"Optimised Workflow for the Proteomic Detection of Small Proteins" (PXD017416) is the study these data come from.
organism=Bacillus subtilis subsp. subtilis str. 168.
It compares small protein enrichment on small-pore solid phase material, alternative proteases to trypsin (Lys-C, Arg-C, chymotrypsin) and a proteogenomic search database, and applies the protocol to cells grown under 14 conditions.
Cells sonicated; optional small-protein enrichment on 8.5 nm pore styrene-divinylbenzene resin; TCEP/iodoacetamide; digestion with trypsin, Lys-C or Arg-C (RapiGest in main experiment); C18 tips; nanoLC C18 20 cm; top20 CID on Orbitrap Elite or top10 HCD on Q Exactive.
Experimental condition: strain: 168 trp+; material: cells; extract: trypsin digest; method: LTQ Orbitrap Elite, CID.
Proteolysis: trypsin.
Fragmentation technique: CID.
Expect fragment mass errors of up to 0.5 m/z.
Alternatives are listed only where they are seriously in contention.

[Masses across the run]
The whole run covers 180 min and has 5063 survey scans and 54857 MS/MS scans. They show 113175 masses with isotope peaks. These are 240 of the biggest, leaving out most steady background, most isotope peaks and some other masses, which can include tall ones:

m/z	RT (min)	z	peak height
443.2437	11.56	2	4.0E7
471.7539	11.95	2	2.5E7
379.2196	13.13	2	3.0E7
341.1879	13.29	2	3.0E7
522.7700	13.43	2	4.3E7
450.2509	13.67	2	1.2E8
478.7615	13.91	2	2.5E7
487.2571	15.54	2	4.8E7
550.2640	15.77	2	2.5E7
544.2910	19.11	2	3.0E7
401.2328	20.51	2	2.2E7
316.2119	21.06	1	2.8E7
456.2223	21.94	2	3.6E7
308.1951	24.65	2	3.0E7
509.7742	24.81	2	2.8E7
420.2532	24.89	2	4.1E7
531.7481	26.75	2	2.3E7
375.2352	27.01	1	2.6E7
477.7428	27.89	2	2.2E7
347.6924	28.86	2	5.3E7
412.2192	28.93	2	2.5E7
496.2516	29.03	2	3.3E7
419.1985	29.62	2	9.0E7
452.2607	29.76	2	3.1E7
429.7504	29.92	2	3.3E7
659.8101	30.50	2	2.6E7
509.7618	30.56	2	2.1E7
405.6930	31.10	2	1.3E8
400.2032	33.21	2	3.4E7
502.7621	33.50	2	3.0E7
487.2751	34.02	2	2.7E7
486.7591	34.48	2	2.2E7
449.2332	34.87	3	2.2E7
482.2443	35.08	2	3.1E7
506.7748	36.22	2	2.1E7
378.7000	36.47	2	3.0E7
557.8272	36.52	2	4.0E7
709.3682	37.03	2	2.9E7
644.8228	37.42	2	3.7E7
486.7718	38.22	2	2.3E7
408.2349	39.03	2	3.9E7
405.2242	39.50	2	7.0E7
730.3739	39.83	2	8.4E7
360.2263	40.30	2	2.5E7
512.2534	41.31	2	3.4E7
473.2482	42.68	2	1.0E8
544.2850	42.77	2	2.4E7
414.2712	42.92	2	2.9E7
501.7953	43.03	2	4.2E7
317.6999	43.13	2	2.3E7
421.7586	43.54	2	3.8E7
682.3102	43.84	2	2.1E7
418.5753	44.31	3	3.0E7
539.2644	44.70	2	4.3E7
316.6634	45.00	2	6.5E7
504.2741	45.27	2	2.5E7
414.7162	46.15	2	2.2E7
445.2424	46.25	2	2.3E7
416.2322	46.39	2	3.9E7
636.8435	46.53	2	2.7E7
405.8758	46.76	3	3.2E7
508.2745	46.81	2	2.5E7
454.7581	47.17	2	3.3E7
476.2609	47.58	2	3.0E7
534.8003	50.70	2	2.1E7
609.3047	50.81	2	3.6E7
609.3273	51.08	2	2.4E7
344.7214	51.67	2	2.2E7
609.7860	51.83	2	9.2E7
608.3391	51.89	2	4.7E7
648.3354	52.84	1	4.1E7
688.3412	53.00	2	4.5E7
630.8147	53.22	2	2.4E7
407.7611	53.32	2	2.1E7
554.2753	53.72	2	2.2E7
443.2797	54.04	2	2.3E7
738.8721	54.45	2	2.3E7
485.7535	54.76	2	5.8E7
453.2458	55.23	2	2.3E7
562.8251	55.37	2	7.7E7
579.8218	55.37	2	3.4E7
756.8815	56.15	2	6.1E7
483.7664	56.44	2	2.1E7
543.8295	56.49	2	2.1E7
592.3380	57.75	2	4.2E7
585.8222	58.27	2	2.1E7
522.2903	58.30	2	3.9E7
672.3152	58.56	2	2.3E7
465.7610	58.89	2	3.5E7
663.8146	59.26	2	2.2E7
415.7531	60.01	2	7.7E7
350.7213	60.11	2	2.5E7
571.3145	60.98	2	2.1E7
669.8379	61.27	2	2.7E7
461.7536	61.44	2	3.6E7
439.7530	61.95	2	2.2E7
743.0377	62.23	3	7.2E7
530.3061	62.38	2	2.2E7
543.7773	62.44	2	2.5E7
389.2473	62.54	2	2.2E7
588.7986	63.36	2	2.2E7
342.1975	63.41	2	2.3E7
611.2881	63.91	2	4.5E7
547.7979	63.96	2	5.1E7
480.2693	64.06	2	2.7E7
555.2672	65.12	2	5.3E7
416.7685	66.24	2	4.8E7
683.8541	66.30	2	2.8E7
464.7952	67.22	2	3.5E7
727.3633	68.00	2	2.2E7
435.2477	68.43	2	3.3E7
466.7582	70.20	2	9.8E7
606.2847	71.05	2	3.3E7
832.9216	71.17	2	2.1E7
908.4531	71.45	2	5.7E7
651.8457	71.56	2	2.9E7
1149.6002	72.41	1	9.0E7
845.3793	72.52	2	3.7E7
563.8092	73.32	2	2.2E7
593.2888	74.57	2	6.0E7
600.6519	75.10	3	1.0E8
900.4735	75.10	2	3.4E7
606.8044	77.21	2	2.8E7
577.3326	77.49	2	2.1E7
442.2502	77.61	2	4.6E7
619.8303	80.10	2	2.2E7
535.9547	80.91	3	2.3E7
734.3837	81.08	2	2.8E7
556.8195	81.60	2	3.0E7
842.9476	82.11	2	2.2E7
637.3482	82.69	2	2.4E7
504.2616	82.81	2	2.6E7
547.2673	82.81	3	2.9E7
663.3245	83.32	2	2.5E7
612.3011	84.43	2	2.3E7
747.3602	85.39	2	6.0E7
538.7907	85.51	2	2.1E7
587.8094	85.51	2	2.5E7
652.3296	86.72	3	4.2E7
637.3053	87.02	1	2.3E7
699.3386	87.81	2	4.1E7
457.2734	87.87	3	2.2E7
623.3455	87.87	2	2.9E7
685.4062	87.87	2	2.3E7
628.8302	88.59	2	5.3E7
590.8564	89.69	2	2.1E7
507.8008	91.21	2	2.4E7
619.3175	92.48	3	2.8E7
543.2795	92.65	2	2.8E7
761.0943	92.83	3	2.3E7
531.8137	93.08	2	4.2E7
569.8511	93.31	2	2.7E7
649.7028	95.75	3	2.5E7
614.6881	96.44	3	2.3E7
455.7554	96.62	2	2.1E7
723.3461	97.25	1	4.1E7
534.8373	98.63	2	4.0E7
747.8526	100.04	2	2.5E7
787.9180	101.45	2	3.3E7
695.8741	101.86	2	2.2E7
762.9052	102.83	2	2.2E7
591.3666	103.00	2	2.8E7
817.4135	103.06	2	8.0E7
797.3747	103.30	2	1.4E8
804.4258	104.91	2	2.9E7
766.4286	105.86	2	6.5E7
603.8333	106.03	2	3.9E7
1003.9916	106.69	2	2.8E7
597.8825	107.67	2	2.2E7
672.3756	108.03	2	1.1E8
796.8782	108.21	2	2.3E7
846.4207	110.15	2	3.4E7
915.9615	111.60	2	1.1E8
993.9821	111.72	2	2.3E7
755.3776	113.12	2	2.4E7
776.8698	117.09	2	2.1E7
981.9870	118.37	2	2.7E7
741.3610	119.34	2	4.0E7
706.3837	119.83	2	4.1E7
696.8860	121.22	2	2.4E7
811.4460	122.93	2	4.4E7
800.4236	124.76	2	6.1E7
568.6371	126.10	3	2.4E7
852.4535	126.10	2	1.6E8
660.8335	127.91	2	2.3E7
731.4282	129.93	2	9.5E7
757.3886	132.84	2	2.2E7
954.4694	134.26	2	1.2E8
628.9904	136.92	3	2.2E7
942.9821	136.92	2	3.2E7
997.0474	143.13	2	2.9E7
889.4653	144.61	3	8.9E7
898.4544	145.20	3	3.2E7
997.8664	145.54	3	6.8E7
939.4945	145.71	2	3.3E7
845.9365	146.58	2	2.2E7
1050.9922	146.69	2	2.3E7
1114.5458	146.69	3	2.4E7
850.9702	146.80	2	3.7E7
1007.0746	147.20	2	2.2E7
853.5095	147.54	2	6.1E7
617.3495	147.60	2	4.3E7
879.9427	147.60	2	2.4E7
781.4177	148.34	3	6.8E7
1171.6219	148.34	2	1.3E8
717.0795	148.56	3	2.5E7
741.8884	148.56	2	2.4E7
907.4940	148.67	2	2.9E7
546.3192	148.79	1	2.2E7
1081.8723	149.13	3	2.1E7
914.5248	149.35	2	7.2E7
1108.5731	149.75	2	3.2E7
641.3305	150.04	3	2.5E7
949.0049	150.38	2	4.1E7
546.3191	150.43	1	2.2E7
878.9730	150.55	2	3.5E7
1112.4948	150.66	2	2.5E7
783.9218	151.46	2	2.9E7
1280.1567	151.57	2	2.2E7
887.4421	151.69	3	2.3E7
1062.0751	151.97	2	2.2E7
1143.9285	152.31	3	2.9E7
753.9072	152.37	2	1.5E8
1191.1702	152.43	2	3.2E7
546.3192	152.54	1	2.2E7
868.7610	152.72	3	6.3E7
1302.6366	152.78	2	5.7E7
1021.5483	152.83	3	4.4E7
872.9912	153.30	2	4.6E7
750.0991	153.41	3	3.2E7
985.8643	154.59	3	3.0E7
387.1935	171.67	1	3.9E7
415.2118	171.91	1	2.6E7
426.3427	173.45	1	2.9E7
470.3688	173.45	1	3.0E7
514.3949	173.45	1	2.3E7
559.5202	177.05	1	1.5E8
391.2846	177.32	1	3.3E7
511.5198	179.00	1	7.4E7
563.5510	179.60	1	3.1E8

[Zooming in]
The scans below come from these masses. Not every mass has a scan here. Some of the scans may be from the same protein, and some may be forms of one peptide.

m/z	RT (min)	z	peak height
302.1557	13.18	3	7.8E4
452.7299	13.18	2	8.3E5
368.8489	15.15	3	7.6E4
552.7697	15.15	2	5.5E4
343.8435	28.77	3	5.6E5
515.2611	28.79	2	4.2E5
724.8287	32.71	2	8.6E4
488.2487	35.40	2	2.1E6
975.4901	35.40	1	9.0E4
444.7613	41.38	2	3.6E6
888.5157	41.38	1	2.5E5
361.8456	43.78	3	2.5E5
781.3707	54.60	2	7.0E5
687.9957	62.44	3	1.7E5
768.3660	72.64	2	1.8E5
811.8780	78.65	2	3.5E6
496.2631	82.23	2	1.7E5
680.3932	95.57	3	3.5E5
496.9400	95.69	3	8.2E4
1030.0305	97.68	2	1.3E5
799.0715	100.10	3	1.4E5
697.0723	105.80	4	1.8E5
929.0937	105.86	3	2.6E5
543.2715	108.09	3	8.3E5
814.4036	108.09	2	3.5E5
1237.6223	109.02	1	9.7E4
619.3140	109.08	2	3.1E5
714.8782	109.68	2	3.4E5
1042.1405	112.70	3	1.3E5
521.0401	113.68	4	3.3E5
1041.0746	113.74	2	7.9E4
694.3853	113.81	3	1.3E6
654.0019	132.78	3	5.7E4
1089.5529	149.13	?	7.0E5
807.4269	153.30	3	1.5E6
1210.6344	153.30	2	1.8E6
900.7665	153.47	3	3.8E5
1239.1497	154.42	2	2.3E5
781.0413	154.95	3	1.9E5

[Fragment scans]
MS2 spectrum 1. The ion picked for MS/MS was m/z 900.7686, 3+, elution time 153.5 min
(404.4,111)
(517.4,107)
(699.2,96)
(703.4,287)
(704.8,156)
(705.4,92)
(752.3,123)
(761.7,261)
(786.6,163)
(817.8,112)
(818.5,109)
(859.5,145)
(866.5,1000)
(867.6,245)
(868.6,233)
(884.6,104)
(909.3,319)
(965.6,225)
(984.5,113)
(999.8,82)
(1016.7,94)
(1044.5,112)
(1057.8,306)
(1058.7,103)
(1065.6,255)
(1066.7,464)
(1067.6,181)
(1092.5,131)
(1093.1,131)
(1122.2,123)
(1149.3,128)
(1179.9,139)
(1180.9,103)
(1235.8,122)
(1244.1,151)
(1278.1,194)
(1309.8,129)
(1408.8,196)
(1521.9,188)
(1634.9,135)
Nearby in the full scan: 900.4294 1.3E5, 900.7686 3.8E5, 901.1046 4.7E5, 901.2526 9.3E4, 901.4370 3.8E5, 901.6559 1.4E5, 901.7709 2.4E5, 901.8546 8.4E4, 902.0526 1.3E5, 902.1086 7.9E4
Putative peptide: FSDDSAETNVNEVLITVYDALQEK
Confidence: 99%
Protein: UPF0297 protein YrzL (yrzL, Q7WY61)
Identified fragments: 404.4 is y3; 517.4 is y4; 703.4 is y6; 704.8 is b13^2; 752.3 is b7; 866.5 is y7; 909.3 is b17-H2O^2; 965.6 is y8; 999.8 is b18^2; 1066.7 is y9 or b10; 1092.5 is b20^2; 1149.3 is b21^2; 1179.9 is y10; 1180.9 is y10 13C; 1309.8 is b12; 1408.8 is b13; 1521.9 is b14; 1634.9 is b15 or y14

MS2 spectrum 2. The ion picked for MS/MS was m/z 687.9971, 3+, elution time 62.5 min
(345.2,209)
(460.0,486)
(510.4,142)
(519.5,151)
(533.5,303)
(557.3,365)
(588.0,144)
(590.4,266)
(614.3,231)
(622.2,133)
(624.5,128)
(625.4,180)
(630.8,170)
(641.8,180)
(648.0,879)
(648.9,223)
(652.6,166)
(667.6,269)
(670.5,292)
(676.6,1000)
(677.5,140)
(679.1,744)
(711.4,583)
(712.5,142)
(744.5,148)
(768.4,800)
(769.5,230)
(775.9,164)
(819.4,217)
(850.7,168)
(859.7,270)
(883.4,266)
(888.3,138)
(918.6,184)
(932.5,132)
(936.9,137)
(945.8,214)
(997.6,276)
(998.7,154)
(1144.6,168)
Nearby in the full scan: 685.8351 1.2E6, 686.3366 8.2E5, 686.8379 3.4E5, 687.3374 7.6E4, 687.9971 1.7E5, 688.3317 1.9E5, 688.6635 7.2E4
Putative peptide: TADSHLGHVFNDGPGPN[Deamidated]GLR
Confidence: 95%
Protein: Peptide methionine sulfoxide reductase MsrB (msrB, P54155)
Identified fragments: 345.2 is y3; 460.0 is b9^2; 533.5 is b10^2; 557.3 is y5; 590.4 is b11^2; 614.3 is y6; 622.2 is y12^2; 625.4 is b6; 648.0 is b12^2; 676.6 is b13^2; 711.4 is y7; 712.5 is y7 13C; 744.5 is b15-H2O^2; 768.4 is y8; 769.5 is y8 13C; 775.9 is y15^2; 819.4 is b8; 859.7 is b17^2; 883.4 is y9; 888.3 is y17^2 or b18^2; 918.6 is b9; 945.8 is y18^2; 997.6 is y10; 998.7 is y10 13C; 1144.6 is y11

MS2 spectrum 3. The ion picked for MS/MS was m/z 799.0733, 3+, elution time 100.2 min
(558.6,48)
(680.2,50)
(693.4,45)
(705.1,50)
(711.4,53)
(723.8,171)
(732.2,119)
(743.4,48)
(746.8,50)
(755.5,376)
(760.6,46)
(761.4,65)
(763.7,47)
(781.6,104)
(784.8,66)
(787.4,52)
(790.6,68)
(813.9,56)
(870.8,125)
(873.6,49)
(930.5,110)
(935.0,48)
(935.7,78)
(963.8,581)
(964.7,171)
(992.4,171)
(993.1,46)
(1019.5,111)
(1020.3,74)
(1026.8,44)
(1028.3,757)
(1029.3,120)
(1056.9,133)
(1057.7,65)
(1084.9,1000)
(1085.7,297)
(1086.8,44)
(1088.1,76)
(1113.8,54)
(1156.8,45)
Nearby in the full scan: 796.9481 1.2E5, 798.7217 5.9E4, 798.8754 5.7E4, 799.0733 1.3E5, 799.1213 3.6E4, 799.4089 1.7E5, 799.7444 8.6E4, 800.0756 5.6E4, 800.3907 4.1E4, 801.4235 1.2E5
Putative peptide: [Carbamidomethyl]-GLIEGENYPHLSQHIGEFLGK
Confidence: 40%
Runners-up: GLIEGENYPHLSQH[Carbamidomethyl]IGEFLGK 5%; GLIE[Carbamidomethyl]GENYPHLSQHIGEFLGK 5%
Protein: Methylthioribose kinase (mtnK, O31663), if the peptide is right
Identified fragments, assuming the first: 723.8 is y19^3 or y13-NH3^2; 732.2 is y13^2; 870.8 is y15^2; 873.6 is b15^2; 935.0 is y16^2; 963.8 is y17^2; 1019.5 is y18-NH3^2 or y18-H2O^2; 1028.3 is y18^2 or y9; 1084.9 is y19^2

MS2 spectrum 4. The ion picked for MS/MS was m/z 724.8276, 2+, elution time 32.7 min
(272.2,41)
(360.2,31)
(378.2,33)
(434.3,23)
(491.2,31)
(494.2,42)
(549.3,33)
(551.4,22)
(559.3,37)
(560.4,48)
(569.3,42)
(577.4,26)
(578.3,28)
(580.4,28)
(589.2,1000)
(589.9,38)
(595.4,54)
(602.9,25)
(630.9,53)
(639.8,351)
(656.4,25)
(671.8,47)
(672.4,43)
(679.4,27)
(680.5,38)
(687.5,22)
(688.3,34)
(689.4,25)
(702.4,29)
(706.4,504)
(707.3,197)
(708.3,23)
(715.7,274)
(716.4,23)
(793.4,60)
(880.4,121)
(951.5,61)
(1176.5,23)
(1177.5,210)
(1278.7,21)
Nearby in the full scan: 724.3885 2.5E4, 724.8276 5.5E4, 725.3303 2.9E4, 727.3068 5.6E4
Putative peptide: GITPEASDEDGTTR
Confidence: 99%
Protein: Uncharacterized protein YjjA (yjjA, O34394)
Identified fragments: 272.2 is b3; 360.2 is y3-NH3; 434.3 is y4; 549.3 is y5; 551.4 is b6-H2O; 569.3 is b6; 589.2 is y11^2; 639.8 is y12^2; 656.4 is b7; 715.7 is p-H2O^2; 793.4 is y7; 880.4 is y8; 951.5 is y9; 1177.5 is y11; 1278.7 is y12

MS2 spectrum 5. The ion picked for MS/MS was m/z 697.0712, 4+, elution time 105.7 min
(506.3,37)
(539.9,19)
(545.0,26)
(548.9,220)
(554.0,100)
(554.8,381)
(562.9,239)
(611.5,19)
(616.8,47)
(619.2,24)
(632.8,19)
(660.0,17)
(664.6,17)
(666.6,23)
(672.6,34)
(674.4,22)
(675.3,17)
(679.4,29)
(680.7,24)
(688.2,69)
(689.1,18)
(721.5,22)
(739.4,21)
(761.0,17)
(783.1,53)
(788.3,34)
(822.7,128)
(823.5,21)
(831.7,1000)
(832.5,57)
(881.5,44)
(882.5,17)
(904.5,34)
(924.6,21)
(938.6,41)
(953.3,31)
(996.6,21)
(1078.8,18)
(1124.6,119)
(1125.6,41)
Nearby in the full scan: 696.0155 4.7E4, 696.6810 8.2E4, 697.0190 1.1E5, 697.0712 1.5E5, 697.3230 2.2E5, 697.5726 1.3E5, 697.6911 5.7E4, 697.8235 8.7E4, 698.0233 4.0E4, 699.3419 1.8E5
Putative peptide: DKFDSQC[Carbamidomethyl]GWPSFTKPIEEEVEEK
Confidence: 90%
Protein: Peptide methionine sulfoxide reductase MsrB (msrB, P54155)
Identified fragments: 506.3 is b4; 548.9 is y14-H2O^3; 554.0 is b9-H2O^2; 554.8 is y14^3; 562.9 is b9^2; 721.5 is b6; 739.4 is y12^2; 783.1 is y13^2; 822.7 is y14-H2O^2; 831.7 is y14^2; 881.5 is b7; 882.5 is b7 13C; 924.6 is y15^2; 938.6 is b8; 953.3 is y16^2; 1124.6 is b9; 1125.6 is b9 13C

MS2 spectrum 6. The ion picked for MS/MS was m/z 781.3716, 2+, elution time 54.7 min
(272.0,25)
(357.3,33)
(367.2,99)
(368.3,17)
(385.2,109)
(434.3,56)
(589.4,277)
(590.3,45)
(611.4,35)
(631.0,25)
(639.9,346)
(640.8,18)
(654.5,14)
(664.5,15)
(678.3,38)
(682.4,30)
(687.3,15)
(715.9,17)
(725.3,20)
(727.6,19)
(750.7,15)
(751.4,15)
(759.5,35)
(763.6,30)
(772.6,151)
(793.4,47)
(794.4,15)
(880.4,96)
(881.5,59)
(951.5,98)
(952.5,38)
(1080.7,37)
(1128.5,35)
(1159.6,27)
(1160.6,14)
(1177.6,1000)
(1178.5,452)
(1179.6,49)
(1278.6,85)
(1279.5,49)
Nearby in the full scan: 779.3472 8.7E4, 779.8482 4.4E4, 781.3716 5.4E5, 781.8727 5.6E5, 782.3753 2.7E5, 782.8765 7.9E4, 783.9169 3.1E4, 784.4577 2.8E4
Against scan 4, this peptide measures about 113.09 Da heavier. The peaks in common include scan 4's y4, y7, y8, y9, y11, y11^2, y12 and y12^2. Moved by the same mass: that scan's b3 to 385.2 (b4 here), b6 to 682.4 (b7 here).
Putative peptide: LGITPEASDEDGTTR
Confidence: 99%
Protein: Uncharacterized protein YjjA (yjjA, O34394)
Identified fragments: 357.3 is a4; 367.2 is b4-H2O; 385.2 is b4; 434.3 is y4; 589.4 is y11^2; 611.4 is b6; 639.9 is y12^2; 664.5 is b7-H2O; 678.3 is y6; 682.4 is b7; 772.6 is p-H2O^2; 793.4 is y7; 794.4 is y7 13C; 880.4 is y8; 881.5 is y8 13C; 951.5 is y9; 952.5 is y9 13C; 1128.5 is b11; 1159.6 is y11-H2O; 1160.6 is y11-H2O 13C; 1177.6 is y11; 1178.5 is y11 13C; 1278.6 is y12; 1279.5 is y12 13C

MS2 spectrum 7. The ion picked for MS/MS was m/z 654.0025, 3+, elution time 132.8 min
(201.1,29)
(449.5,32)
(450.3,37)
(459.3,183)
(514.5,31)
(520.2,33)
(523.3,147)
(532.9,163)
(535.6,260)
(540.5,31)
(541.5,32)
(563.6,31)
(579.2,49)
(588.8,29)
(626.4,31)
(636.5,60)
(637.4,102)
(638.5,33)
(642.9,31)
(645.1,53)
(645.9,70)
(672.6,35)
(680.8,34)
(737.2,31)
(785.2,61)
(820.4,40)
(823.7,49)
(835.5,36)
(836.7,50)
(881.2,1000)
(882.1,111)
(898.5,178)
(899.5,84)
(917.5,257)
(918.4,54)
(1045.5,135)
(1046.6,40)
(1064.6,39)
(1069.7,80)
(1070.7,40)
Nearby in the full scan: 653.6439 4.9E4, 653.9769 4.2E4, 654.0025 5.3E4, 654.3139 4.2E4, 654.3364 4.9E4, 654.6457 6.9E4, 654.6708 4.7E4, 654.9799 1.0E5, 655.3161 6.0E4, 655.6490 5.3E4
Putative peptide: unassigned

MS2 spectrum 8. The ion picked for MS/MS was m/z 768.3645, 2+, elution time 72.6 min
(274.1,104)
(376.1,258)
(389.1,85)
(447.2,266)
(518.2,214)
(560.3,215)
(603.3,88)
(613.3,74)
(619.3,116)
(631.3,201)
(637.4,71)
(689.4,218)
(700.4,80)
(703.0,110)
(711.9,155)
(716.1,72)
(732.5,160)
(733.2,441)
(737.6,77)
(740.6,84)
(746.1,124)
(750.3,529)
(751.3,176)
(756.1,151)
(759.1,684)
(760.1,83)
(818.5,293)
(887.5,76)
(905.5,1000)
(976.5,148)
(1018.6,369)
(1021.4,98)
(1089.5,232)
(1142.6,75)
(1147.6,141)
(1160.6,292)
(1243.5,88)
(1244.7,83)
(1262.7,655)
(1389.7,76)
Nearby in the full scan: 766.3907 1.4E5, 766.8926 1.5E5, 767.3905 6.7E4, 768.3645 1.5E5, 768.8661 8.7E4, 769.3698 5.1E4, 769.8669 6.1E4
Putative peptide: IC[Carbamidomethyl]DELSEELATQK
Confidence: 99%
Protein: Uncharacterized protein YhaI (yhaI, O07517)
Identified fragments: 274.1 is b2; 376.1 is y3; 389.1 is b3; 447.2 is y4; 518.2 is b4; 560.3 is y5; 603.3 is a5; 613.3 is b5-H2O; 631.3 is b5; 689.4 is y6; 700.4 is b6-H2O; 703.0 is y12-H2O^2; 711.9 is y12^2; 759.1 is p-H2O^2; 818.5 is y7; 887.5 is y8-H2O; 905.5 is y8; 976.5 is b8; 1018.6 is y9; 1089.5 is b9; 1142.6 is b10-H2O; 1147.6 is y10; 1160.6 is b10; 1262.7 is y11; 1389.7 is b12

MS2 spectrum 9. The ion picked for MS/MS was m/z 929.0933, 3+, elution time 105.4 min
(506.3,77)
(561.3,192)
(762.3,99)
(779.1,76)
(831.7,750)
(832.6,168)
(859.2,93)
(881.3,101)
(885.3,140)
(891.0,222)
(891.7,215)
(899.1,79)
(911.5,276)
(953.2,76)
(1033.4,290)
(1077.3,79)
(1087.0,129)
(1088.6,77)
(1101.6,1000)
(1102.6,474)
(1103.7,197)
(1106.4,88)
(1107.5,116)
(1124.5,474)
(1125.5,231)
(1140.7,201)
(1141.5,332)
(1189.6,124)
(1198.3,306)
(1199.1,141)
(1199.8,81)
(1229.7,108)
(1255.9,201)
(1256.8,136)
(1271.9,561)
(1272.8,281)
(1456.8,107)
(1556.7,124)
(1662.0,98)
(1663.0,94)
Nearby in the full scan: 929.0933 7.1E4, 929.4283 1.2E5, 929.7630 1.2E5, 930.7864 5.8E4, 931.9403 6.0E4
The same neutral mass as scan 5, in a different charge state and at about the same time. Shared peaks include that scan's b4, b7, b9, y14^2 and y16^2.
Putative peptide: DKFDSQC[Carbamidomethyl]GWPSFTKPIEEEVEEK
Confidence: 99%
Protein: Peptide methionine sulfoxide reductase MsrB (msrB, P54155)
Identified fragments: 506.3 is b4; 762.3 is y6; 779.1 is b13^2; 831.7 is y14^2; 881.3 is b7; 891.7 is b15^2; 953.2 is y16^2; 1033.4 is y17^2; 1077.3 is b18^2; 1101.6 is y9; 1102.6 is y9 13C; 1106.4 is b9-H2O; 1107.5 is b9-NH3; 1124.5 is b9; 1125.5 is b9 13C; 1140.7 is y19^2; 1141.5 is b19^2; 1198.3 is y20^2; 1229.7 is y10; 1255.9 is b21^2; 1271.9 is y21^2; 1556.7 is b13; 1662.0 is y14; 1663.0 is y14 13C

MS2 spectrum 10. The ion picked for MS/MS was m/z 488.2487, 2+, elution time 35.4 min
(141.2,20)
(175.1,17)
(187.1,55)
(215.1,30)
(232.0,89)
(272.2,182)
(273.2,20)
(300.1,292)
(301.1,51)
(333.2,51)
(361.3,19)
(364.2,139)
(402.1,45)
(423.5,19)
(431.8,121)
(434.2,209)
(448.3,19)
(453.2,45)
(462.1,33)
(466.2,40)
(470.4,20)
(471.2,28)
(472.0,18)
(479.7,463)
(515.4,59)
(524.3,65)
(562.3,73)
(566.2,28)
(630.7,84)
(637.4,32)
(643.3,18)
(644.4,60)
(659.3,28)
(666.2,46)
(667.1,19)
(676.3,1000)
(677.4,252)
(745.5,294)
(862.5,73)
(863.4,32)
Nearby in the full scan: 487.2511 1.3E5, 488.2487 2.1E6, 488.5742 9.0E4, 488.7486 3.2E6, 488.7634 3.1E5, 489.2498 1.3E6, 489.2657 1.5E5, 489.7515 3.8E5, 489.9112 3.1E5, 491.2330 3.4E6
Putative peptide: LWNNDSVK
Confidence: 99%
Protein: Methylthioribose kinase (mtnK, O31663)
Identified fragments: 272.2 is a2; 300.1 is b2; 333.2 is y3; 431.8 is y7^2; 562.3 is y5; 643.3 is b5; 659.3 is y6-NH3; 676.3 is y6; 677.4 is y6 13C; 862.5 is y7; 863.4 is y7 13C

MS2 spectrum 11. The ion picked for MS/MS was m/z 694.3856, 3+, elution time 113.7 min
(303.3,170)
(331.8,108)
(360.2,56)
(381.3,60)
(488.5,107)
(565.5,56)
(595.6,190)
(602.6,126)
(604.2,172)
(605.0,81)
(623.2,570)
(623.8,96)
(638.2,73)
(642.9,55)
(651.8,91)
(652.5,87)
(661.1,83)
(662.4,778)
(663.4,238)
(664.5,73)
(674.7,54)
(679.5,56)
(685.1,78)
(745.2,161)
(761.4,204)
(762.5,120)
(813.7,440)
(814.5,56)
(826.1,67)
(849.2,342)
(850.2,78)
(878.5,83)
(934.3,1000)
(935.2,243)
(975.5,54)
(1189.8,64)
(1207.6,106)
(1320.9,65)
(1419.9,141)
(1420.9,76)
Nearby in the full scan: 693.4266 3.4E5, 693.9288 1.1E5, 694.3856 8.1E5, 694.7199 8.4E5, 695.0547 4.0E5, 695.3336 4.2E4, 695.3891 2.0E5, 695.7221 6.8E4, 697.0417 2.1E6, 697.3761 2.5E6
Putative peptide: TIGLAHVADLDTIVPFDKR
Confidence: 99%
Protein: Methylthioribose kinase (mtnK, O31663)
Identified fragments: 303.3 is y2; 331.8 is y5^2; 381.3 is y6^2; 488.5 is y8^2; 595.6 is b12-H2O^2; 602.6 is y10^2; 604.2 is b12^2 or y16^3; 623.2 is y17^3; 651.8 is b13-H2O^2 or y11-NH3^2; 661.1 is b13^2; 662.4 is y5; 663.4 is y5 13C; 745.2 is y13^2; 761.4 is y6; 762.5 is y6 13C; 813.7 is y14^2; 849.2 is y15^2; 878.5 is b9; 934.3 is y17^2; 975.5 is y8; 1207.6 is b12; 1320.9 is b13; 1419.9 is b14; 1420.9 is b14 13C

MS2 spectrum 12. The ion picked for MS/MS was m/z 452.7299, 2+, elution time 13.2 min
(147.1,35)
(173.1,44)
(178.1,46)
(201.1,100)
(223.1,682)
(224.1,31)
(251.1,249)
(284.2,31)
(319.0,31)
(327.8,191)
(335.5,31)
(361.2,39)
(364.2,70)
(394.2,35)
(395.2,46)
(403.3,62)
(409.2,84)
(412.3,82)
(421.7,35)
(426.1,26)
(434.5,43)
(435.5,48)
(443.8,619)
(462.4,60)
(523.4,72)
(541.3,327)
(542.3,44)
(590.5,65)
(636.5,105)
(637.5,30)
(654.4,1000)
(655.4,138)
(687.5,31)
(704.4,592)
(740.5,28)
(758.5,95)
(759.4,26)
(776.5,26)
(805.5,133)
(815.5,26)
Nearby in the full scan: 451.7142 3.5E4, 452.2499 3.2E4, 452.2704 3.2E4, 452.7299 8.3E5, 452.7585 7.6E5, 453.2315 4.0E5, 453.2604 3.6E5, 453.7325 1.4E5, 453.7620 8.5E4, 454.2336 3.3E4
Putative peptide: SYLEQHK
Confidence: 99%
Protein: UPF0297 protein YrzL (yrzL, Q7WY61)
Identified fragments: 147.1 is y1; 223.1 is a2; 251.1 is b2; 284.2 is y2; 327.8 is y5^2; 364.2 is b3; 394.2 is y3-H2O; 395.2 is y3-NH3; 409.2 is y6^2; 412.3 is y3; 443.8 is p-H2O^2; 541.3 is y4; 542.3 is y4 13C; 654.4 is y5; 655.4 is y5 13C; 740.5 is b6-H2O; 758.5 is b6; 759.4 is b6 13C

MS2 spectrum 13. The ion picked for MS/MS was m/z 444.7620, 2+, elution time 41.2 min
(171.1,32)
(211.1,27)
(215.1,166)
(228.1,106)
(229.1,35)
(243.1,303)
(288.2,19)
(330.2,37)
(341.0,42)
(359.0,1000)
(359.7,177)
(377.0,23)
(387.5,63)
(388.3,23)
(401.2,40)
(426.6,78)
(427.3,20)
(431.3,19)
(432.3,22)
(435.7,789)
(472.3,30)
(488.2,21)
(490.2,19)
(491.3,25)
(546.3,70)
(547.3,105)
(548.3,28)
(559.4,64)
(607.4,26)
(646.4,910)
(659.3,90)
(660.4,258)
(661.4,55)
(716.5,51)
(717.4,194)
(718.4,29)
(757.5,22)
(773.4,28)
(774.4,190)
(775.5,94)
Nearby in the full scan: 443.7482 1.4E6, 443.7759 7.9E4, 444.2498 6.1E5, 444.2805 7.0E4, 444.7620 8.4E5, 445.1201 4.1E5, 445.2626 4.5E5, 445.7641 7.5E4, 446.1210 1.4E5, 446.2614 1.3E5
Putative peptide: IESSALIR
Confidence: 99%
Protein: Methylthioribose kinase (mtnK, O31663)
Identified fragments: 215.1 is a2; 243.1 is b2; 288.2 is y2; 330.2 is b3; 388.3 is y7^2; 401.2 is y3; 435.7 is p-H2O^2; 472.3 is y4; 488.2 is b5; 559.4 is y5; 646.4 is y6; 757.5 is y7-H2O; 775.5 is y7

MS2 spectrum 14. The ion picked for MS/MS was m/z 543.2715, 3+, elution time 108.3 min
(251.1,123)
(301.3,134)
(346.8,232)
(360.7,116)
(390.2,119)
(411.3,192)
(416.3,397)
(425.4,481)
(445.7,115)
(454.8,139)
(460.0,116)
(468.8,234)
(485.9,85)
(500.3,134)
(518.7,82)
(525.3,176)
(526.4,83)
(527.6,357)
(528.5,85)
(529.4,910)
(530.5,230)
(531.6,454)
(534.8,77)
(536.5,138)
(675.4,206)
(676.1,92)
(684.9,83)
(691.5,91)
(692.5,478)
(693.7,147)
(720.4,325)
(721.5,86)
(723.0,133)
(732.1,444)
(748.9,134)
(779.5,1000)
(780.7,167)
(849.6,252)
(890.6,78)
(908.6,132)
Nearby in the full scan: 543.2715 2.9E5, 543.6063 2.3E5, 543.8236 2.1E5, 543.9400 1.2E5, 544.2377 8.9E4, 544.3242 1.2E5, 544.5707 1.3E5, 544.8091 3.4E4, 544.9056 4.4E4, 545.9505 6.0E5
Putative peptide: LKEEGYESYLHLF
Confidence: 99%
Protein: Peptide methionine sulfoxide reductase MsrB (msrB, P54155)
Identified fragments: 346.8 is y5^2; 360.7 is b6^2; 390.2 is y6^2; 416.3 is y3; 425.4 is b7^2; 454.8 is y7^2; 460.0 is b8-H2O^2; 468.8 is b8^2; 500.3 is b4; 529.4 is y4; 530.5 is y4 13C; 536.5 is y8^2; 675.4 is b11^2; 684.9 is y11-H2O^2; 692.5 is y5; 720.4 is b6; 721.5 is b6 13C; 723.0 is b12-H2O^2; 732.1 is b12^2; 748.9 is y12-H2O^2; 779.5 is y6; 780.7 is y6 13C; 849.6 is b7; 890.6 is y7-H2O; 908.6 is y7

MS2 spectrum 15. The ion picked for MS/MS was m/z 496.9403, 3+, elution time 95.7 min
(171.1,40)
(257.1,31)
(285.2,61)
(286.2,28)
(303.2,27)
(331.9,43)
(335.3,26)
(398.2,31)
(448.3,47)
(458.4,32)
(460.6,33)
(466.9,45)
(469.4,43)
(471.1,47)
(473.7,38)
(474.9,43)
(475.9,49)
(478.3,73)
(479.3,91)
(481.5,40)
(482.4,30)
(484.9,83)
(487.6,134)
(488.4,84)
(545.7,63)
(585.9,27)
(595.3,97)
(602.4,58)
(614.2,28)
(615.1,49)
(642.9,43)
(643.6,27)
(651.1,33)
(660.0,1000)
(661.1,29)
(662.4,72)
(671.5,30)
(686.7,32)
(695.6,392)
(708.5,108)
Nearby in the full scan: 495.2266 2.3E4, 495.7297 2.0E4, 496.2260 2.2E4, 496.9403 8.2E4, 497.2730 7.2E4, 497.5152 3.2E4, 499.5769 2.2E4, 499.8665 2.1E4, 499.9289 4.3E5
Against scan 11, the neutral mass is about 592.34 Da lighter. Recurring here: that scan's y2, y5 and y10^2.
Putative peptide: VADLDTIVPFDKR
Confidence: 99%
Protein: Methylthioribose kinase (mtnK, O31663)
Identified fragments: 171.1 is b2; 303.2 is y2; 479.3 is y8-H2O^2; 602.4 is y10^2; 660.0 is y11^2; 662.4 is y5; 695.6 is y12^2

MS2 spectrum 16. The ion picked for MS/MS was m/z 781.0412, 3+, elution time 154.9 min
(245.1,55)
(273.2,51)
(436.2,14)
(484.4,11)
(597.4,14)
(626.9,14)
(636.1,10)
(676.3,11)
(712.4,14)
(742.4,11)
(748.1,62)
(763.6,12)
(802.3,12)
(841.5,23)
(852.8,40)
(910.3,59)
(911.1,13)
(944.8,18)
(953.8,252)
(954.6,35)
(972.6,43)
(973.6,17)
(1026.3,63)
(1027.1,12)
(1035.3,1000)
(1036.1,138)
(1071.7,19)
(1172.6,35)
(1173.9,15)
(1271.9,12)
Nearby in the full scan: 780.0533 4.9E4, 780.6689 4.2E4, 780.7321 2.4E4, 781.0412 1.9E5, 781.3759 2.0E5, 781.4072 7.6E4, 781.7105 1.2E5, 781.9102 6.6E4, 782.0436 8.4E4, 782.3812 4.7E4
Putative peptide: [Delta:H(2)C(2)]-VFYSDTEMAVTVMEDLSHLK
Confidence: 80%
Protein: Methylthioribose kinase (mtnK, O31663), if the peptide is right
Identified fragments: 245.1 is a2; 273.2 is b2; 597.4 is y5; 712.4 is y6; 841.5 is y7; 852.8 is y15^2; 910.3 is y16^2; 953.8 is y17^2; 972.6 is y8; 973.6 is y8 13C; 1035.3 is y18^2; 1172.6 is y10

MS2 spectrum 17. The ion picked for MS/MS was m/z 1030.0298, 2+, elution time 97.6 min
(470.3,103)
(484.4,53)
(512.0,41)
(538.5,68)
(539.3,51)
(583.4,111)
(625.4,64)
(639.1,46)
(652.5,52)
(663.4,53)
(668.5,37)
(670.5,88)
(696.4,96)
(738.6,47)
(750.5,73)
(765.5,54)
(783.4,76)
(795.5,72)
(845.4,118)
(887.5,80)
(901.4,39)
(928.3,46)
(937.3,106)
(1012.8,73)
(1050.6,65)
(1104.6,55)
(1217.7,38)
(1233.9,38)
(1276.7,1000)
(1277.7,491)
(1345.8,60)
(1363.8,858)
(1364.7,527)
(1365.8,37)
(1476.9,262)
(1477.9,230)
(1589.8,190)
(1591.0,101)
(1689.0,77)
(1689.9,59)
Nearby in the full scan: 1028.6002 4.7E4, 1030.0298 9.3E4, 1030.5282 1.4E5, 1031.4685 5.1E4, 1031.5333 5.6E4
Putative peptide: ADAIVLLSPEYHSGMSGALK
Confidence: 65%
Runners-up: ADAIVLISPEYHSGMSGALK 35%
Protein: FMN-dependent NADPH-azoreductase (azr, O07529)
Identified fragments, assuming the first: 470.3 is b5; 583.4 is b6; 639.1 is y12^2; 663.4 is y7; 668.5 is a7; 696.4 is b7; 750.5 is y8; 765.5 is b8-H2O; 783.4 is b8; 795.5 is y15^2; 845.4 is y16^2; 887.5 is y9; 928.3 is y18-H2O^2; 937.3 is y18^2; 1050.6 is y10; 1276.7 is y12; 1277.7 is y12 13C; 1345.8 is y13-H2O; 1363.8 is y13; 1364.7 is y13 13C; 1476.9 is y14; 1477.9 is y14 13C; 1589.8 is y15; 1591.0 is y15 13C; 1689.0 is y16; 1689.9 is y16 13C

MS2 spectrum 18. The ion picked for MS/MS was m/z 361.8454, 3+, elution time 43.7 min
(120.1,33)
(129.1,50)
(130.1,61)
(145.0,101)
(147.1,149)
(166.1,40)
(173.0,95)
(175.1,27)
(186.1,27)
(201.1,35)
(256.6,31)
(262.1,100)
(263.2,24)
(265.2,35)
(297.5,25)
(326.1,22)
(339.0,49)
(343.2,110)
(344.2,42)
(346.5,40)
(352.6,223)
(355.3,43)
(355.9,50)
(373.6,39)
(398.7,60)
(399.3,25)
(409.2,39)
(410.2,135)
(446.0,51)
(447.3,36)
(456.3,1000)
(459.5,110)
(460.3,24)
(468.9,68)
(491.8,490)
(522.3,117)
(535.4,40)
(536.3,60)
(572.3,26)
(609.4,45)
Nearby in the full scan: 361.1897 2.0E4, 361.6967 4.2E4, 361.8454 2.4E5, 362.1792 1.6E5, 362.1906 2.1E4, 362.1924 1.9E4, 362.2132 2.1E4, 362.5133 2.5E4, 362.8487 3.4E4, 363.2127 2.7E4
Putative peptide: TADSHLGHVF
Confidence: 99%
Protein: Peptide methionine sulfoxide reductase MsrB (msrB, P54155)
Identified fragments: 120.1 is immonium F; 145.0 is a2; 166.1 is y1; 173.0 is b2; 256.6 is b5^2; 265.2 is y2; 355.3 is y6^2; 398.7 is y7^2; 410.2 is b8^2; 456.3 is y8^2; 459.5 is b9^2 or y4; 491.8 is y9^2; 572.3 is y5

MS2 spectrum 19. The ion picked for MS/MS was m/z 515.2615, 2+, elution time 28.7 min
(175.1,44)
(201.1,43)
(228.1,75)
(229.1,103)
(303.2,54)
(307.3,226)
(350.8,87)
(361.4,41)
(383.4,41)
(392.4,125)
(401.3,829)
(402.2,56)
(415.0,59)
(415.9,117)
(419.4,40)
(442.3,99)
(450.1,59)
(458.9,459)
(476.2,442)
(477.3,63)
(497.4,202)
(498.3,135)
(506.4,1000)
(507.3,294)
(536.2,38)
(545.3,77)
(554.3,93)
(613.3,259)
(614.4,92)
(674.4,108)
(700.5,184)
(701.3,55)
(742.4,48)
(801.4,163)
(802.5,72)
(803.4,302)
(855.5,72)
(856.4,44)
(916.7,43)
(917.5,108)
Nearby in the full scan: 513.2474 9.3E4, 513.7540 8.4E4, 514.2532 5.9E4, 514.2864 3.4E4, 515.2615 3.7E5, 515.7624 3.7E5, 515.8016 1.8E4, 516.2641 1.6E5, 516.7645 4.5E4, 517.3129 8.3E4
Putative peptide: LDTSHGMIR
Confidence: 99%
Protein: Peptide methionine sulfoxide reductase MsrB (msrB, P54155)
Identified fragments: 175.1 is y1; 201.1 is a2; 229.1 is b2; 307.3 is y5^2; 350.8 is y6^2; 392.4 is y7-H2O^2; 401.3 is y3-H2O or y7^2; 419.4 is y3; 458.9 is y8^2; 476.2 is y4; 477.3 is y4 13C; 506.4 is p-H2O^2; 536.2 is b5-H2O; 554.3 is b5; 613.3 is y5; 614.4 is y5 13C; 700.5 is y6; 701.3 is y6 13C; 742.4 is b7; 801.4 is y7; 802.5 is y7 13C; 855.5 is b8; 856.4 is b8 13C

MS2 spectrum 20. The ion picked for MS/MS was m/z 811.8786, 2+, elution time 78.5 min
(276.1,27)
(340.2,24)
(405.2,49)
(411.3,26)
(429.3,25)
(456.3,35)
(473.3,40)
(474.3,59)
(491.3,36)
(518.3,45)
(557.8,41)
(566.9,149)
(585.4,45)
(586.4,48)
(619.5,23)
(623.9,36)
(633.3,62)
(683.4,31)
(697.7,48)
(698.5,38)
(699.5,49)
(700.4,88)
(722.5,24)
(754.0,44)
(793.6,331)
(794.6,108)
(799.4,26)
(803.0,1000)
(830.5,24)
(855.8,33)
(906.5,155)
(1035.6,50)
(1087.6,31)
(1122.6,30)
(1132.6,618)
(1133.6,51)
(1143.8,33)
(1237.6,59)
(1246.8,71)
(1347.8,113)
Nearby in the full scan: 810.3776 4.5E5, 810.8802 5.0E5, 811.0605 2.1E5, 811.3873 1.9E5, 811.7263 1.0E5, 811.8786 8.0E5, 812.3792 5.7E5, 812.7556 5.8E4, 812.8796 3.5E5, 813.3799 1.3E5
Putative peptide: QFTNPELC[Carbamidomethyl]DITER
Confidence: 99%
Protein: Methylthioribose kinase (mtnK, O31663)
Identified fragments: 276.1 is b2; 405.2 is y3; 473.3 is b4-H2O; 474.3 is b4-NH3; 491.3 is b4; 518.3 is y4; 557.8 is y9-H2O^2; 566.9 is y9^2; 623.9 is y10^2; 633.3 is y5; 699.5 is b6-H2O; 700.4 is b6-NH3; 793.6 is y6; 794.6 is y6 13C; 803.0 is p-H2O^2; 830.5 is b7; 906.5 is y7; 1035.6 is y8; 1087.6 is b9-H2O; 1132.6 is y9; 1133.6 is y9 13C; 1246.8 is y10; 1347.8 is y11

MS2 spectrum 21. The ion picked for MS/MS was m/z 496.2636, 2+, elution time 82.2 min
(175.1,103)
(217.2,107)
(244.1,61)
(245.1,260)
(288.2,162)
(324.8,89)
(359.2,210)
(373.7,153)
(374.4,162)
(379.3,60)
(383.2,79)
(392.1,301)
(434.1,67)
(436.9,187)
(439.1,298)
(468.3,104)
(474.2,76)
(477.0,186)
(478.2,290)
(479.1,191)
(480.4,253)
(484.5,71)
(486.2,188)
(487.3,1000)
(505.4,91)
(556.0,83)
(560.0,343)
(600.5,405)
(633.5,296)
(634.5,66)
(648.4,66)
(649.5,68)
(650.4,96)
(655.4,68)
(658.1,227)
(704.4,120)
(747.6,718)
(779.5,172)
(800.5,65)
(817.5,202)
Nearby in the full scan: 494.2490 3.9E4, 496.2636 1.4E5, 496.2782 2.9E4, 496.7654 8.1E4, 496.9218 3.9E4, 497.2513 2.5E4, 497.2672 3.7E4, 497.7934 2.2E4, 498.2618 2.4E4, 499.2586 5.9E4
Putative peptide: DEFLQAIR
Confidence: 99%
Protein: Uncharacterized protein YjjA (yjjA, O34394)
Identified fragments: 175.1 is y1; 217.2 is a2; 244.1 is y4^2; 245.1 is b2; 288.2 is y2; 359.2 is y3; 374.4 is y6^2 or b3-H2O; 392.1 is b3; 439.1 is y7^2; 505.4 is b4; 600.5 is y5; 633.5 is b5; 634.5 is b5 13C; 704.4 is b6; 747.6 is y6; 800.5 is b7-NH3; 817.5 is b7

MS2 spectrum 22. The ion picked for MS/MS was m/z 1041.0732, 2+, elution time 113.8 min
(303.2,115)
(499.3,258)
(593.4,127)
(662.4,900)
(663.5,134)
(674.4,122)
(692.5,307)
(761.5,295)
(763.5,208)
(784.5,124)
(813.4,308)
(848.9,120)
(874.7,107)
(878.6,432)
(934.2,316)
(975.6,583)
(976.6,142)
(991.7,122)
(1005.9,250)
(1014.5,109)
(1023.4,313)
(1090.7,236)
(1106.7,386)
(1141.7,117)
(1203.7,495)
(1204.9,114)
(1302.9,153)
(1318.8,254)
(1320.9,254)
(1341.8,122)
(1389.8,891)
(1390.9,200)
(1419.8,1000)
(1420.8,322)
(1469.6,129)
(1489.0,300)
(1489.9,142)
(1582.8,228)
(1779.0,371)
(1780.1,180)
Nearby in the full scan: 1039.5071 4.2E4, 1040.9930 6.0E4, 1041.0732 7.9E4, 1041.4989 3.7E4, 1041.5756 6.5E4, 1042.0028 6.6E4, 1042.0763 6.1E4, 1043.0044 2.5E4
Same neutral mass as scan 11, in a different charge state and at about the same time. Shared peaks include scan 11's b14, y2, y5, y6, y8, y14^2, y15^2 and y17^2.
Putative peptide: TIGLAHVADLDTIVPFDKR
Confidence: 99%
Protein: Methylthioribose kinase (mtnK, O31663)
Identified fragments: 303.2 is y2; 593.4 is b6; 662.4 is y5; 663.5 is y5 13C; 674.4 is b7-H2O; 692.5 is b7; 761.5 is y6; 763.5 is b8; 813.4 is y14^2; 848.9 is y15^2; 874.7 is y7; 878.6 is b9; 934.2 is y17^2; 975.6 is y8; 976.6 is y8 13C; 991.7 is b10; 1090.7 is y9; 1106.7 is b11; 1203.7 is y10; 1204.9 is y10 13C; 1302.9 is b13-H2O; 1318.8 is y11; 1320.9 is b13; 1389.8 is y12; 1390.9 is y12 13C; 1419.8 is b14; 1420.8 is b14 13C; 1489.0 is y13; 1489.9 is y13 13C; 1779.0 is b17; 1780.1 is b17 13C

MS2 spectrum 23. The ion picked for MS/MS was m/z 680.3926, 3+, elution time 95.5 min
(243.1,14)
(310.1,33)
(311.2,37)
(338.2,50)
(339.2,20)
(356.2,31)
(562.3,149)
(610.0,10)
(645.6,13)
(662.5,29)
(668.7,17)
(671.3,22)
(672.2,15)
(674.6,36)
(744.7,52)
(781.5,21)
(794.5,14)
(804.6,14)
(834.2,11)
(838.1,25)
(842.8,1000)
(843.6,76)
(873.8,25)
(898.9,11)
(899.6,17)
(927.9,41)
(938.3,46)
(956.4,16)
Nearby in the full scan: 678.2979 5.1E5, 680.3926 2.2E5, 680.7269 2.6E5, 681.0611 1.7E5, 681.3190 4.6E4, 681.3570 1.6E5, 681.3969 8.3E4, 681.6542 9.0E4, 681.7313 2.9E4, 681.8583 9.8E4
Putative peptide: QGGIPVIRPLQGTVYLAEK
Confidence: 90%
Protein: Uncharacterized protein YjjA (yjjA, O34394)
Identified fragments: 243.1 is b3; 338.2 is b4-H2O; 356.2 is b4; 562.3 is y15^3; 674.6 is p-H2O^3; 744.7 is y13^2; 781.5 is b15-H2O^2; 838.1 is b16-H2O^2; 842.8 is y15^2; 927.9 is y17^2

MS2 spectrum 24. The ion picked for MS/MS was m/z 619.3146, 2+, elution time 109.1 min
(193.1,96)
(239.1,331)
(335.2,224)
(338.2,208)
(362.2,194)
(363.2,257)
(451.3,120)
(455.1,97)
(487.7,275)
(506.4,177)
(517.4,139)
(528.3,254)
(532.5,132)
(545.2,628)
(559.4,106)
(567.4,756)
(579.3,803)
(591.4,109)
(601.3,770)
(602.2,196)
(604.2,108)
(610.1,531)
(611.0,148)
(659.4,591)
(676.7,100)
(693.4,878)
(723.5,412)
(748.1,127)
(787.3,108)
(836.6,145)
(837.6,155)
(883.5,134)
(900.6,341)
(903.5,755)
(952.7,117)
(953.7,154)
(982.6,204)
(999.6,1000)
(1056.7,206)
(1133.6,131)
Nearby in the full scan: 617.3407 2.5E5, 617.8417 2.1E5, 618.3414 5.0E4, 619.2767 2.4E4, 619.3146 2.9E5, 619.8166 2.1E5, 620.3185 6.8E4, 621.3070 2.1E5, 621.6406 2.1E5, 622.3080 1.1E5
Putative peptide: GYNPINQIVGY
Confidence: 99%
Protein: UPF0297 protein YrzL (yrzL, Q7WY61)
Identified fragments: 193.1 is a2; 239.1 is y2; 335.2 is b3; 338.2 is y3; 451.3 is y4; 528.3 is b5-NH3; 545.2 is b5; 579.3 is y5; 610.1 is p-H2O^2; 659.4 is b6; 693.4 is y6; 787.3 is b7; 883.5 is b8-NH3; 900.6 is b8; 903.5 is y8; 982.6 is b9-NH3; 999.6 is b9; 1056.7 is b10

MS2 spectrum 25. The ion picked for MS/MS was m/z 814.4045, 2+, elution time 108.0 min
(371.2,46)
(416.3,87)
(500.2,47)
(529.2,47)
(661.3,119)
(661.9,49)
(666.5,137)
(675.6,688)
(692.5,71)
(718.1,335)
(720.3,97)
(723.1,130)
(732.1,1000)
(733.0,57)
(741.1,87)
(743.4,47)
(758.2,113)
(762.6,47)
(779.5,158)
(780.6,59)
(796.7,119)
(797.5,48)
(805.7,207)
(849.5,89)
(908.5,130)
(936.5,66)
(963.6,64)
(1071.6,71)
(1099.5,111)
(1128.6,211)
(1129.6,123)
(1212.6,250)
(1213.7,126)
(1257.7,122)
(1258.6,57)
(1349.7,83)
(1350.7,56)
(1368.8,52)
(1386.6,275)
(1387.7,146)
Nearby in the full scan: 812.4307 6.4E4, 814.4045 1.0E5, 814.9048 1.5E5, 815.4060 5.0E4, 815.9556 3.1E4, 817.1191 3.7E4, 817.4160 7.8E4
Same neutral mass as scan 14, in a different charge state and at about the same time. Shared peaks include scan 14's b6, b7, b11^2, b12^2, y3, y5, y6 and y7.
Putative peptide: LKEEGYESYLHLF
Confidence: 99%
Protein: Peptide methionine sulfoxide reductase MsrB (msrB, P54155)
Identified fragments: 371.2 is b3; 416.3 is y3; 500.2 is b4; 675.6 is b11^2; 692.5 is y5; 720.3 is b6; 732.1 is b12^2; 758.2 is y12^2; 779.5 is y6; 780.6 is y6 13C; 805.7 is p-H2O^2; 849.5 is b7; 908.5 is y7; 936.5 is b8; 1071.6 is y8; 1099.5 is b9; 1128.6 is y9; 1129.6 is y9 13C; 1212.6 is b10; 1213.7 is b10 13C; 1257.7 is y10; 1258.6 is y10 13C; 1349.7 is b11; 1350.7 is b11 13C; 1368.8 is y11-H2O; 1386.6 is y11; 1387.7 is y11 13C

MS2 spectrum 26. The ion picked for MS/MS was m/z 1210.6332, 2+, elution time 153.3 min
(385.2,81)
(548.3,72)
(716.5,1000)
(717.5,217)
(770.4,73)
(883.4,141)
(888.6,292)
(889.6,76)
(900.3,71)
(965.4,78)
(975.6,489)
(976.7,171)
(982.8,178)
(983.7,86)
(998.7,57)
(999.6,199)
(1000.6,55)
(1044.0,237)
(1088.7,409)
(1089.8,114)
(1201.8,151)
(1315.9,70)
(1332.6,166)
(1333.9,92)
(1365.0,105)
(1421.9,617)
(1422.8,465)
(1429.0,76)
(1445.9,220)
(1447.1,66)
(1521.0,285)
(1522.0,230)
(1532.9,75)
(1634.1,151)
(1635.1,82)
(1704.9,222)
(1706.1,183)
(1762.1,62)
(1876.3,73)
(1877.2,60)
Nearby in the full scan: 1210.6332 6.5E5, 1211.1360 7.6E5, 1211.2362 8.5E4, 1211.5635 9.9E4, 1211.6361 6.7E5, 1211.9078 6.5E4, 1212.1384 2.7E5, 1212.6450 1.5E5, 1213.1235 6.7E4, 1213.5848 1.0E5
Compared with scan 24, the neutral mass is about 1182.64 Da heavier. Shared peaks include scan 24's b8 and b9. Moved by the same mass: that scan's y2 to 1421.9 (y13 here), y3 to 1521.0 (y14 here), y4 to 1634.1 (y15 here), y5 to 1762.1 (y16 here), y6 to 1876.3 (y17 here).
Putative peptide: GYNPINQIVGYLLSGDPAYIPR
Confidence: 99%
Protein: UPF0297 protein YrzL (yrzL, Q7WY61)
Identified fragments: 385.2 is y3; 548.3 is y4; 716.5 is y6; 717.5 is y6 13C; 770.4 is b7-NH3; 883.4 is b8-NH3; 888.6 is y8; 889.6 is y8 13C; 900.3 is b8; 975.6 is y9; 976.7 is y9 13C; 982.8 is b9-NH3; 983.7 is b9-NH3 13C; 999.6 is b9; 1000.6 is b9 13C; 1044.0 is y19^2; 1088.7 is y10; 1089.8 is y10 13C; 1315.9 is b12-NH3; 1332.6 is b12; 1365.0 is y12; 1421.9 is y13; 1422.8 is y13 13C; 1429.0 is b13-NH3; 1445.9 is b13; 1447.1 is b13 13C; 1521.0 is y14; 1522.0 is y14 13C; 1532.9 is b14; 1634.1 is y15; 1635.1 is y15 13C; 1704.9 is b16; 1706.1 is b16 13C; 1762.1 is y16; 1876.3 is y17; 1877.2 is y17 13C

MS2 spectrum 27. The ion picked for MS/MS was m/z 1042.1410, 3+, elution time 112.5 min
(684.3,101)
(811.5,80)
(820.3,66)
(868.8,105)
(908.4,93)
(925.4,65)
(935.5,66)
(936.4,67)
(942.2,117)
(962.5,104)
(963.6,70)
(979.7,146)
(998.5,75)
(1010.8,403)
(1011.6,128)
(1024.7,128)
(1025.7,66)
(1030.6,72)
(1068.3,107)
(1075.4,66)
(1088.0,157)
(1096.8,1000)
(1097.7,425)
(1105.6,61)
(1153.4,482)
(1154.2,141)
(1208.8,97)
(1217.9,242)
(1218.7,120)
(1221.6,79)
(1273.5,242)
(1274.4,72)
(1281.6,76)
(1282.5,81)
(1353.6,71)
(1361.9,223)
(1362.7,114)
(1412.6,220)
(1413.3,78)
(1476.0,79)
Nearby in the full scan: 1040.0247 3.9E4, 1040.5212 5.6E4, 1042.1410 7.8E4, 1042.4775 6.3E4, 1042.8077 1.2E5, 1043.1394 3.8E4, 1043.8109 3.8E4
Putative peptide: STLTC[Carbamidomethyl]QEIGDGNLNYVFHIYDQEHDR
Confidence: 99%
Protein: Methylthioribose kinase (mtnK, O31663)
Identified fragments: 684.3 is y5; 811.5 is y12^2; 820.3 is b7; 868.8 is y13^2; 908.4 is y22^3; 962.5 is y7; 963.6 is y7 13C; 979.7 is y24^3; 1010.8 is y16^2; 1068.3 is y17^2; 1075.4 is y8; 1096.8 is y18^2; 1105.6 is b10; 1153.4 is y19^2; 1208.8 is y20-H2O^2; 1217.9 is y20^2; 1281.6 is y21^2; 1361.9 is y22^2; 1412.6 is y23^2; 1476.0 is b25^2

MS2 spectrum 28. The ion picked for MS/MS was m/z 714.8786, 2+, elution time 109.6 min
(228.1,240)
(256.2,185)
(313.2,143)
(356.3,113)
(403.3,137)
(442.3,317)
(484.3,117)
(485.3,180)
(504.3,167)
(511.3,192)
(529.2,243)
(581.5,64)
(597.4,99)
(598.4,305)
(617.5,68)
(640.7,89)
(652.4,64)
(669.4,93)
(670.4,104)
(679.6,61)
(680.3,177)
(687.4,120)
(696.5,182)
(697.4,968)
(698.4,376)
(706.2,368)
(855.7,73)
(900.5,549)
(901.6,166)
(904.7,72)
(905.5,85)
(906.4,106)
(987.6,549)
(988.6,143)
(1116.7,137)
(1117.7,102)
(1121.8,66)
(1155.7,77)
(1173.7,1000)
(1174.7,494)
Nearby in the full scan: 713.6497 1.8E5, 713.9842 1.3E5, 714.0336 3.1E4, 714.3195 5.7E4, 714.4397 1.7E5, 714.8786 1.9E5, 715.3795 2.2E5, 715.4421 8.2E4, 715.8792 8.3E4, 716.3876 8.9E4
Putative peptide: [Carbamidomethyl]-VVGESWPLTIDR
Confidence: 70%
Protein: Methylthioribose kinase (mtnK, O31663), if the peptide is right
Identified fragments: 228.1 is a2; 256.2 is b2; 313.2 is b3; 403.3 is y3; 442.3 is b4; 485.3 is y8-H2O^2; 504.3 is y4; 511.3 is b5-H2O; 529.2 is b5; 617.5 is y5; 696.5 is y6-H2O; 697.4 is b6-H2O or y6-NH3; 706.2 is p-H2O^2; 900.5 is y7; 901.6 is y7 13C; 987.6 is y8; 988.6 is y8 13C; 1116.7 is y9; 1117.7 is y9 13C; 1121.8 is b10-H2O; 1155.7 is y10-H2O; 1173.7 is y10; 1174.7 is y10 13C

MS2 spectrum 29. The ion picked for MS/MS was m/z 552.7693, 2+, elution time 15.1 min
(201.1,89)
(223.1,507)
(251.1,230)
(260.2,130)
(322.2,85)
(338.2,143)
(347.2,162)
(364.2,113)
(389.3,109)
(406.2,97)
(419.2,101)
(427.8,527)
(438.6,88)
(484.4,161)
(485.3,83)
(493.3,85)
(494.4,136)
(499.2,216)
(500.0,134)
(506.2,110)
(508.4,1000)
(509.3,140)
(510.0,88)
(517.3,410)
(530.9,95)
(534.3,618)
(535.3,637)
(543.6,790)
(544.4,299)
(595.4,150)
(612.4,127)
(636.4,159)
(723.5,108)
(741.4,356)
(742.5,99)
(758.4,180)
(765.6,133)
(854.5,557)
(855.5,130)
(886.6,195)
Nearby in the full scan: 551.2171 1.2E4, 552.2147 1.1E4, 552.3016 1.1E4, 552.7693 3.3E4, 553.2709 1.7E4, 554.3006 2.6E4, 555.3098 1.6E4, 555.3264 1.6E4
Relative to scan 12, this peptide measures about 200.08 Da heavier. Recurring here: scan 12's b2, b3 and b6. Moved by the same mass: scan 12's y1 to 347.2 (y3 here), y2 to 484.4 (y4 here), y3 to 612.4 (y5 here), y4 to 741.4 (y6 here), y5 to 854.5 (y7 here).
Putative peptide: SYLEQHKEA
Confidence: 99%
Protein: UPF0297 protein YrzL (yrzL, Q7WY61)
Identified fragments: 201.1 is y2-H2O; 223.1 is a2; 251.1 is b2; 347.2 is y3; 364.2 is b3; 427.8 is y7^2; 484.4 is y4; 493.3 is b4; 508.4 is b8^2; 543.6 is p-H2O^2; 612.4 is y5; 741.4 is y6; 742.5 is y6 13C; 758.4 is b6; 854.5 is y7; 855.5 is y7 13C

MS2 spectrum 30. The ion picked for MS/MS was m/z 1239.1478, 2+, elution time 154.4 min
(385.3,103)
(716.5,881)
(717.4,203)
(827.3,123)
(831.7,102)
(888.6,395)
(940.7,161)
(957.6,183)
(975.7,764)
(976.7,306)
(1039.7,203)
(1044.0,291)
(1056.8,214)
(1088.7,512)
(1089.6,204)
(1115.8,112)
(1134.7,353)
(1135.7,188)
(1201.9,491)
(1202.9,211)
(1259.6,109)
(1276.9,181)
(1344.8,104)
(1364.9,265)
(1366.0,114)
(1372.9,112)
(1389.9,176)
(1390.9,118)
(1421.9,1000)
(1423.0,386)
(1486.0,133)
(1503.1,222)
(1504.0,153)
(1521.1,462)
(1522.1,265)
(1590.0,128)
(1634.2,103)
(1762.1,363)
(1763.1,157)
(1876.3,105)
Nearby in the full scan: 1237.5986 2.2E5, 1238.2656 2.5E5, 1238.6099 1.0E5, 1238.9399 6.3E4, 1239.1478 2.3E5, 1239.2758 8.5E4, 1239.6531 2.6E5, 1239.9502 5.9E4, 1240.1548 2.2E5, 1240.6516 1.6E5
Putative peptide: unidentified

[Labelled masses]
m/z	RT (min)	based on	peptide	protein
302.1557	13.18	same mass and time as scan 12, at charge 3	SYLEQHK	yrzL
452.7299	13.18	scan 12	SYLEQHK	yrzL
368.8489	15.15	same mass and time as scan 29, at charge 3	SYLEQHKEA	yrzL
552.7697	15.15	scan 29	SYLEQHKEA	yrzL
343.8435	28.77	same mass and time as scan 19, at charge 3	LDTSHGMIR	msrB
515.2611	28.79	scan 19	LDTSHGMIR	msrB
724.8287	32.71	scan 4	GITPEASDEDGTTR	yjjA
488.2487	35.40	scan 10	LWNNDSVK	mtnK
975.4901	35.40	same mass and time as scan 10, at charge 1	LWNNDSVK	mtnK
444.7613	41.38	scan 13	IESSALIR	mtnK
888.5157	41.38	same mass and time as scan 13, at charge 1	IESSALIR	mtnK
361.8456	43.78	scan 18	TADSHLGHVF	msrB
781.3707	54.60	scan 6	LGITPEASDEDGTTR	yjjA
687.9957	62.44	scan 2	TADSHLGHVFNDGPGPN[Deamidated]GLR	msrB
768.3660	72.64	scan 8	IC[Carbamidomethyl]DELSEELATQK	yhaI
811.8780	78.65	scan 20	QFTNPELC[Carbamidomethyl]DITER	mtnK
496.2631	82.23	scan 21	DEFLQAIR	yjjA
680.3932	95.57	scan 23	QGGIPVIRPLQGTVYLAEK	yjjA
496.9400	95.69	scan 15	VADLDTIVPFDKR	mtnK
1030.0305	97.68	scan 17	ADAIVLLSPEYHSGMSGALK (I or L uncertain)	azr
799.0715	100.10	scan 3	[Carbamidomethyl]-GLIEGENYPHLSQHIGEFLGK (only a guess)	mtnK, if the peptide is right
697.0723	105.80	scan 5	DKFDSQC[Carbamidomethyl]GWPSFTKPIEEEVEEK	msrB
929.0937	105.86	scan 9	DKFDSQC[Carbamidomethyl]GWPSFTKPIEEEVEEK	msrB
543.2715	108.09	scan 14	LKEEGYESYLHLF	msrB
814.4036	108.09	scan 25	LKEEGYESYLHLF	msrB
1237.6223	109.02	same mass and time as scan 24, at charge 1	GYNPINQIVGY	yrzL
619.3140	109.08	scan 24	GYNPINQIVGY	yrzL
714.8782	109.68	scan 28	[Carbamidomethyl]-VVGESWPLTIDR (uncertain)	mtnK, if the peptide is right
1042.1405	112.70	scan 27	STLTC[Carbamidomethyl]QEIGDGNLNYVFHIYDQEHDR	mtnK
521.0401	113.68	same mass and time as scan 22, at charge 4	TIGLAHVADLDTIVPFDKR	mtnK
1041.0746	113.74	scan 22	TIGLAHVADLDTIVPFDKR	mtnK
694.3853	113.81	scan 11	TIGLAHVADLDTIVPFDKR	mtnK
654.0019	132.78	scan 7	unlabelled	-
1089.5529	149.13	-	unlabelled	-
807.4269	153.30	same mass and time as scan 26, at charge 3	GYNPINQIVGYLLSGDPAYIPR	yrzL
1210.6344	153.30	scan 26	GYNPINQIVGYLLSGDPAYIPR	yrzL
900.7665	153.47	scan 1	FSDDSAETNVNEVLITVYDALQEK	yrzL
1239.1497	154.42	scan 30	unlabelled	-
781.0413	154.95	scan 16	[Delta:H(2)C(2)]-VFYSDTEMAVTVMEDLSHLK (uncertain)	mtnK, if the peptide is right

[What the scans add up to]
- Scans 1, 12, 24, 26 and 29: 5 peptides of UPF0297 protein YrzL (yrzL, Q7WY61). These scans cover residues 12-57 and 80-88 of its 88 residues.
- Scans 2, 5, 9, 14, 18, 19 and 25: 5 peptides of Peptide methionine sulfoxide reductase MsrB (msrB, P54155). These scans cover residues 56-87, 94-113 and 129-141 of its 143 residues.
- Scans 4, 6, 21 and 23: 4 peptides of Uncharacterized protein YjjA (yjjA, O34394). These scans cover residues 28-46, 85-92 and 110-124 of its 270 residues.
- Scans 10, 11, 13, 15, 20, 22 and 27: 6 peptides of Methylthioribose kinase (mtnK, O31663). These scans cover residues 31-56, 83-90, 167-179, 205-212 and 342-360 of its 397 residues. Scans 3, 16 and 28 may belong here too.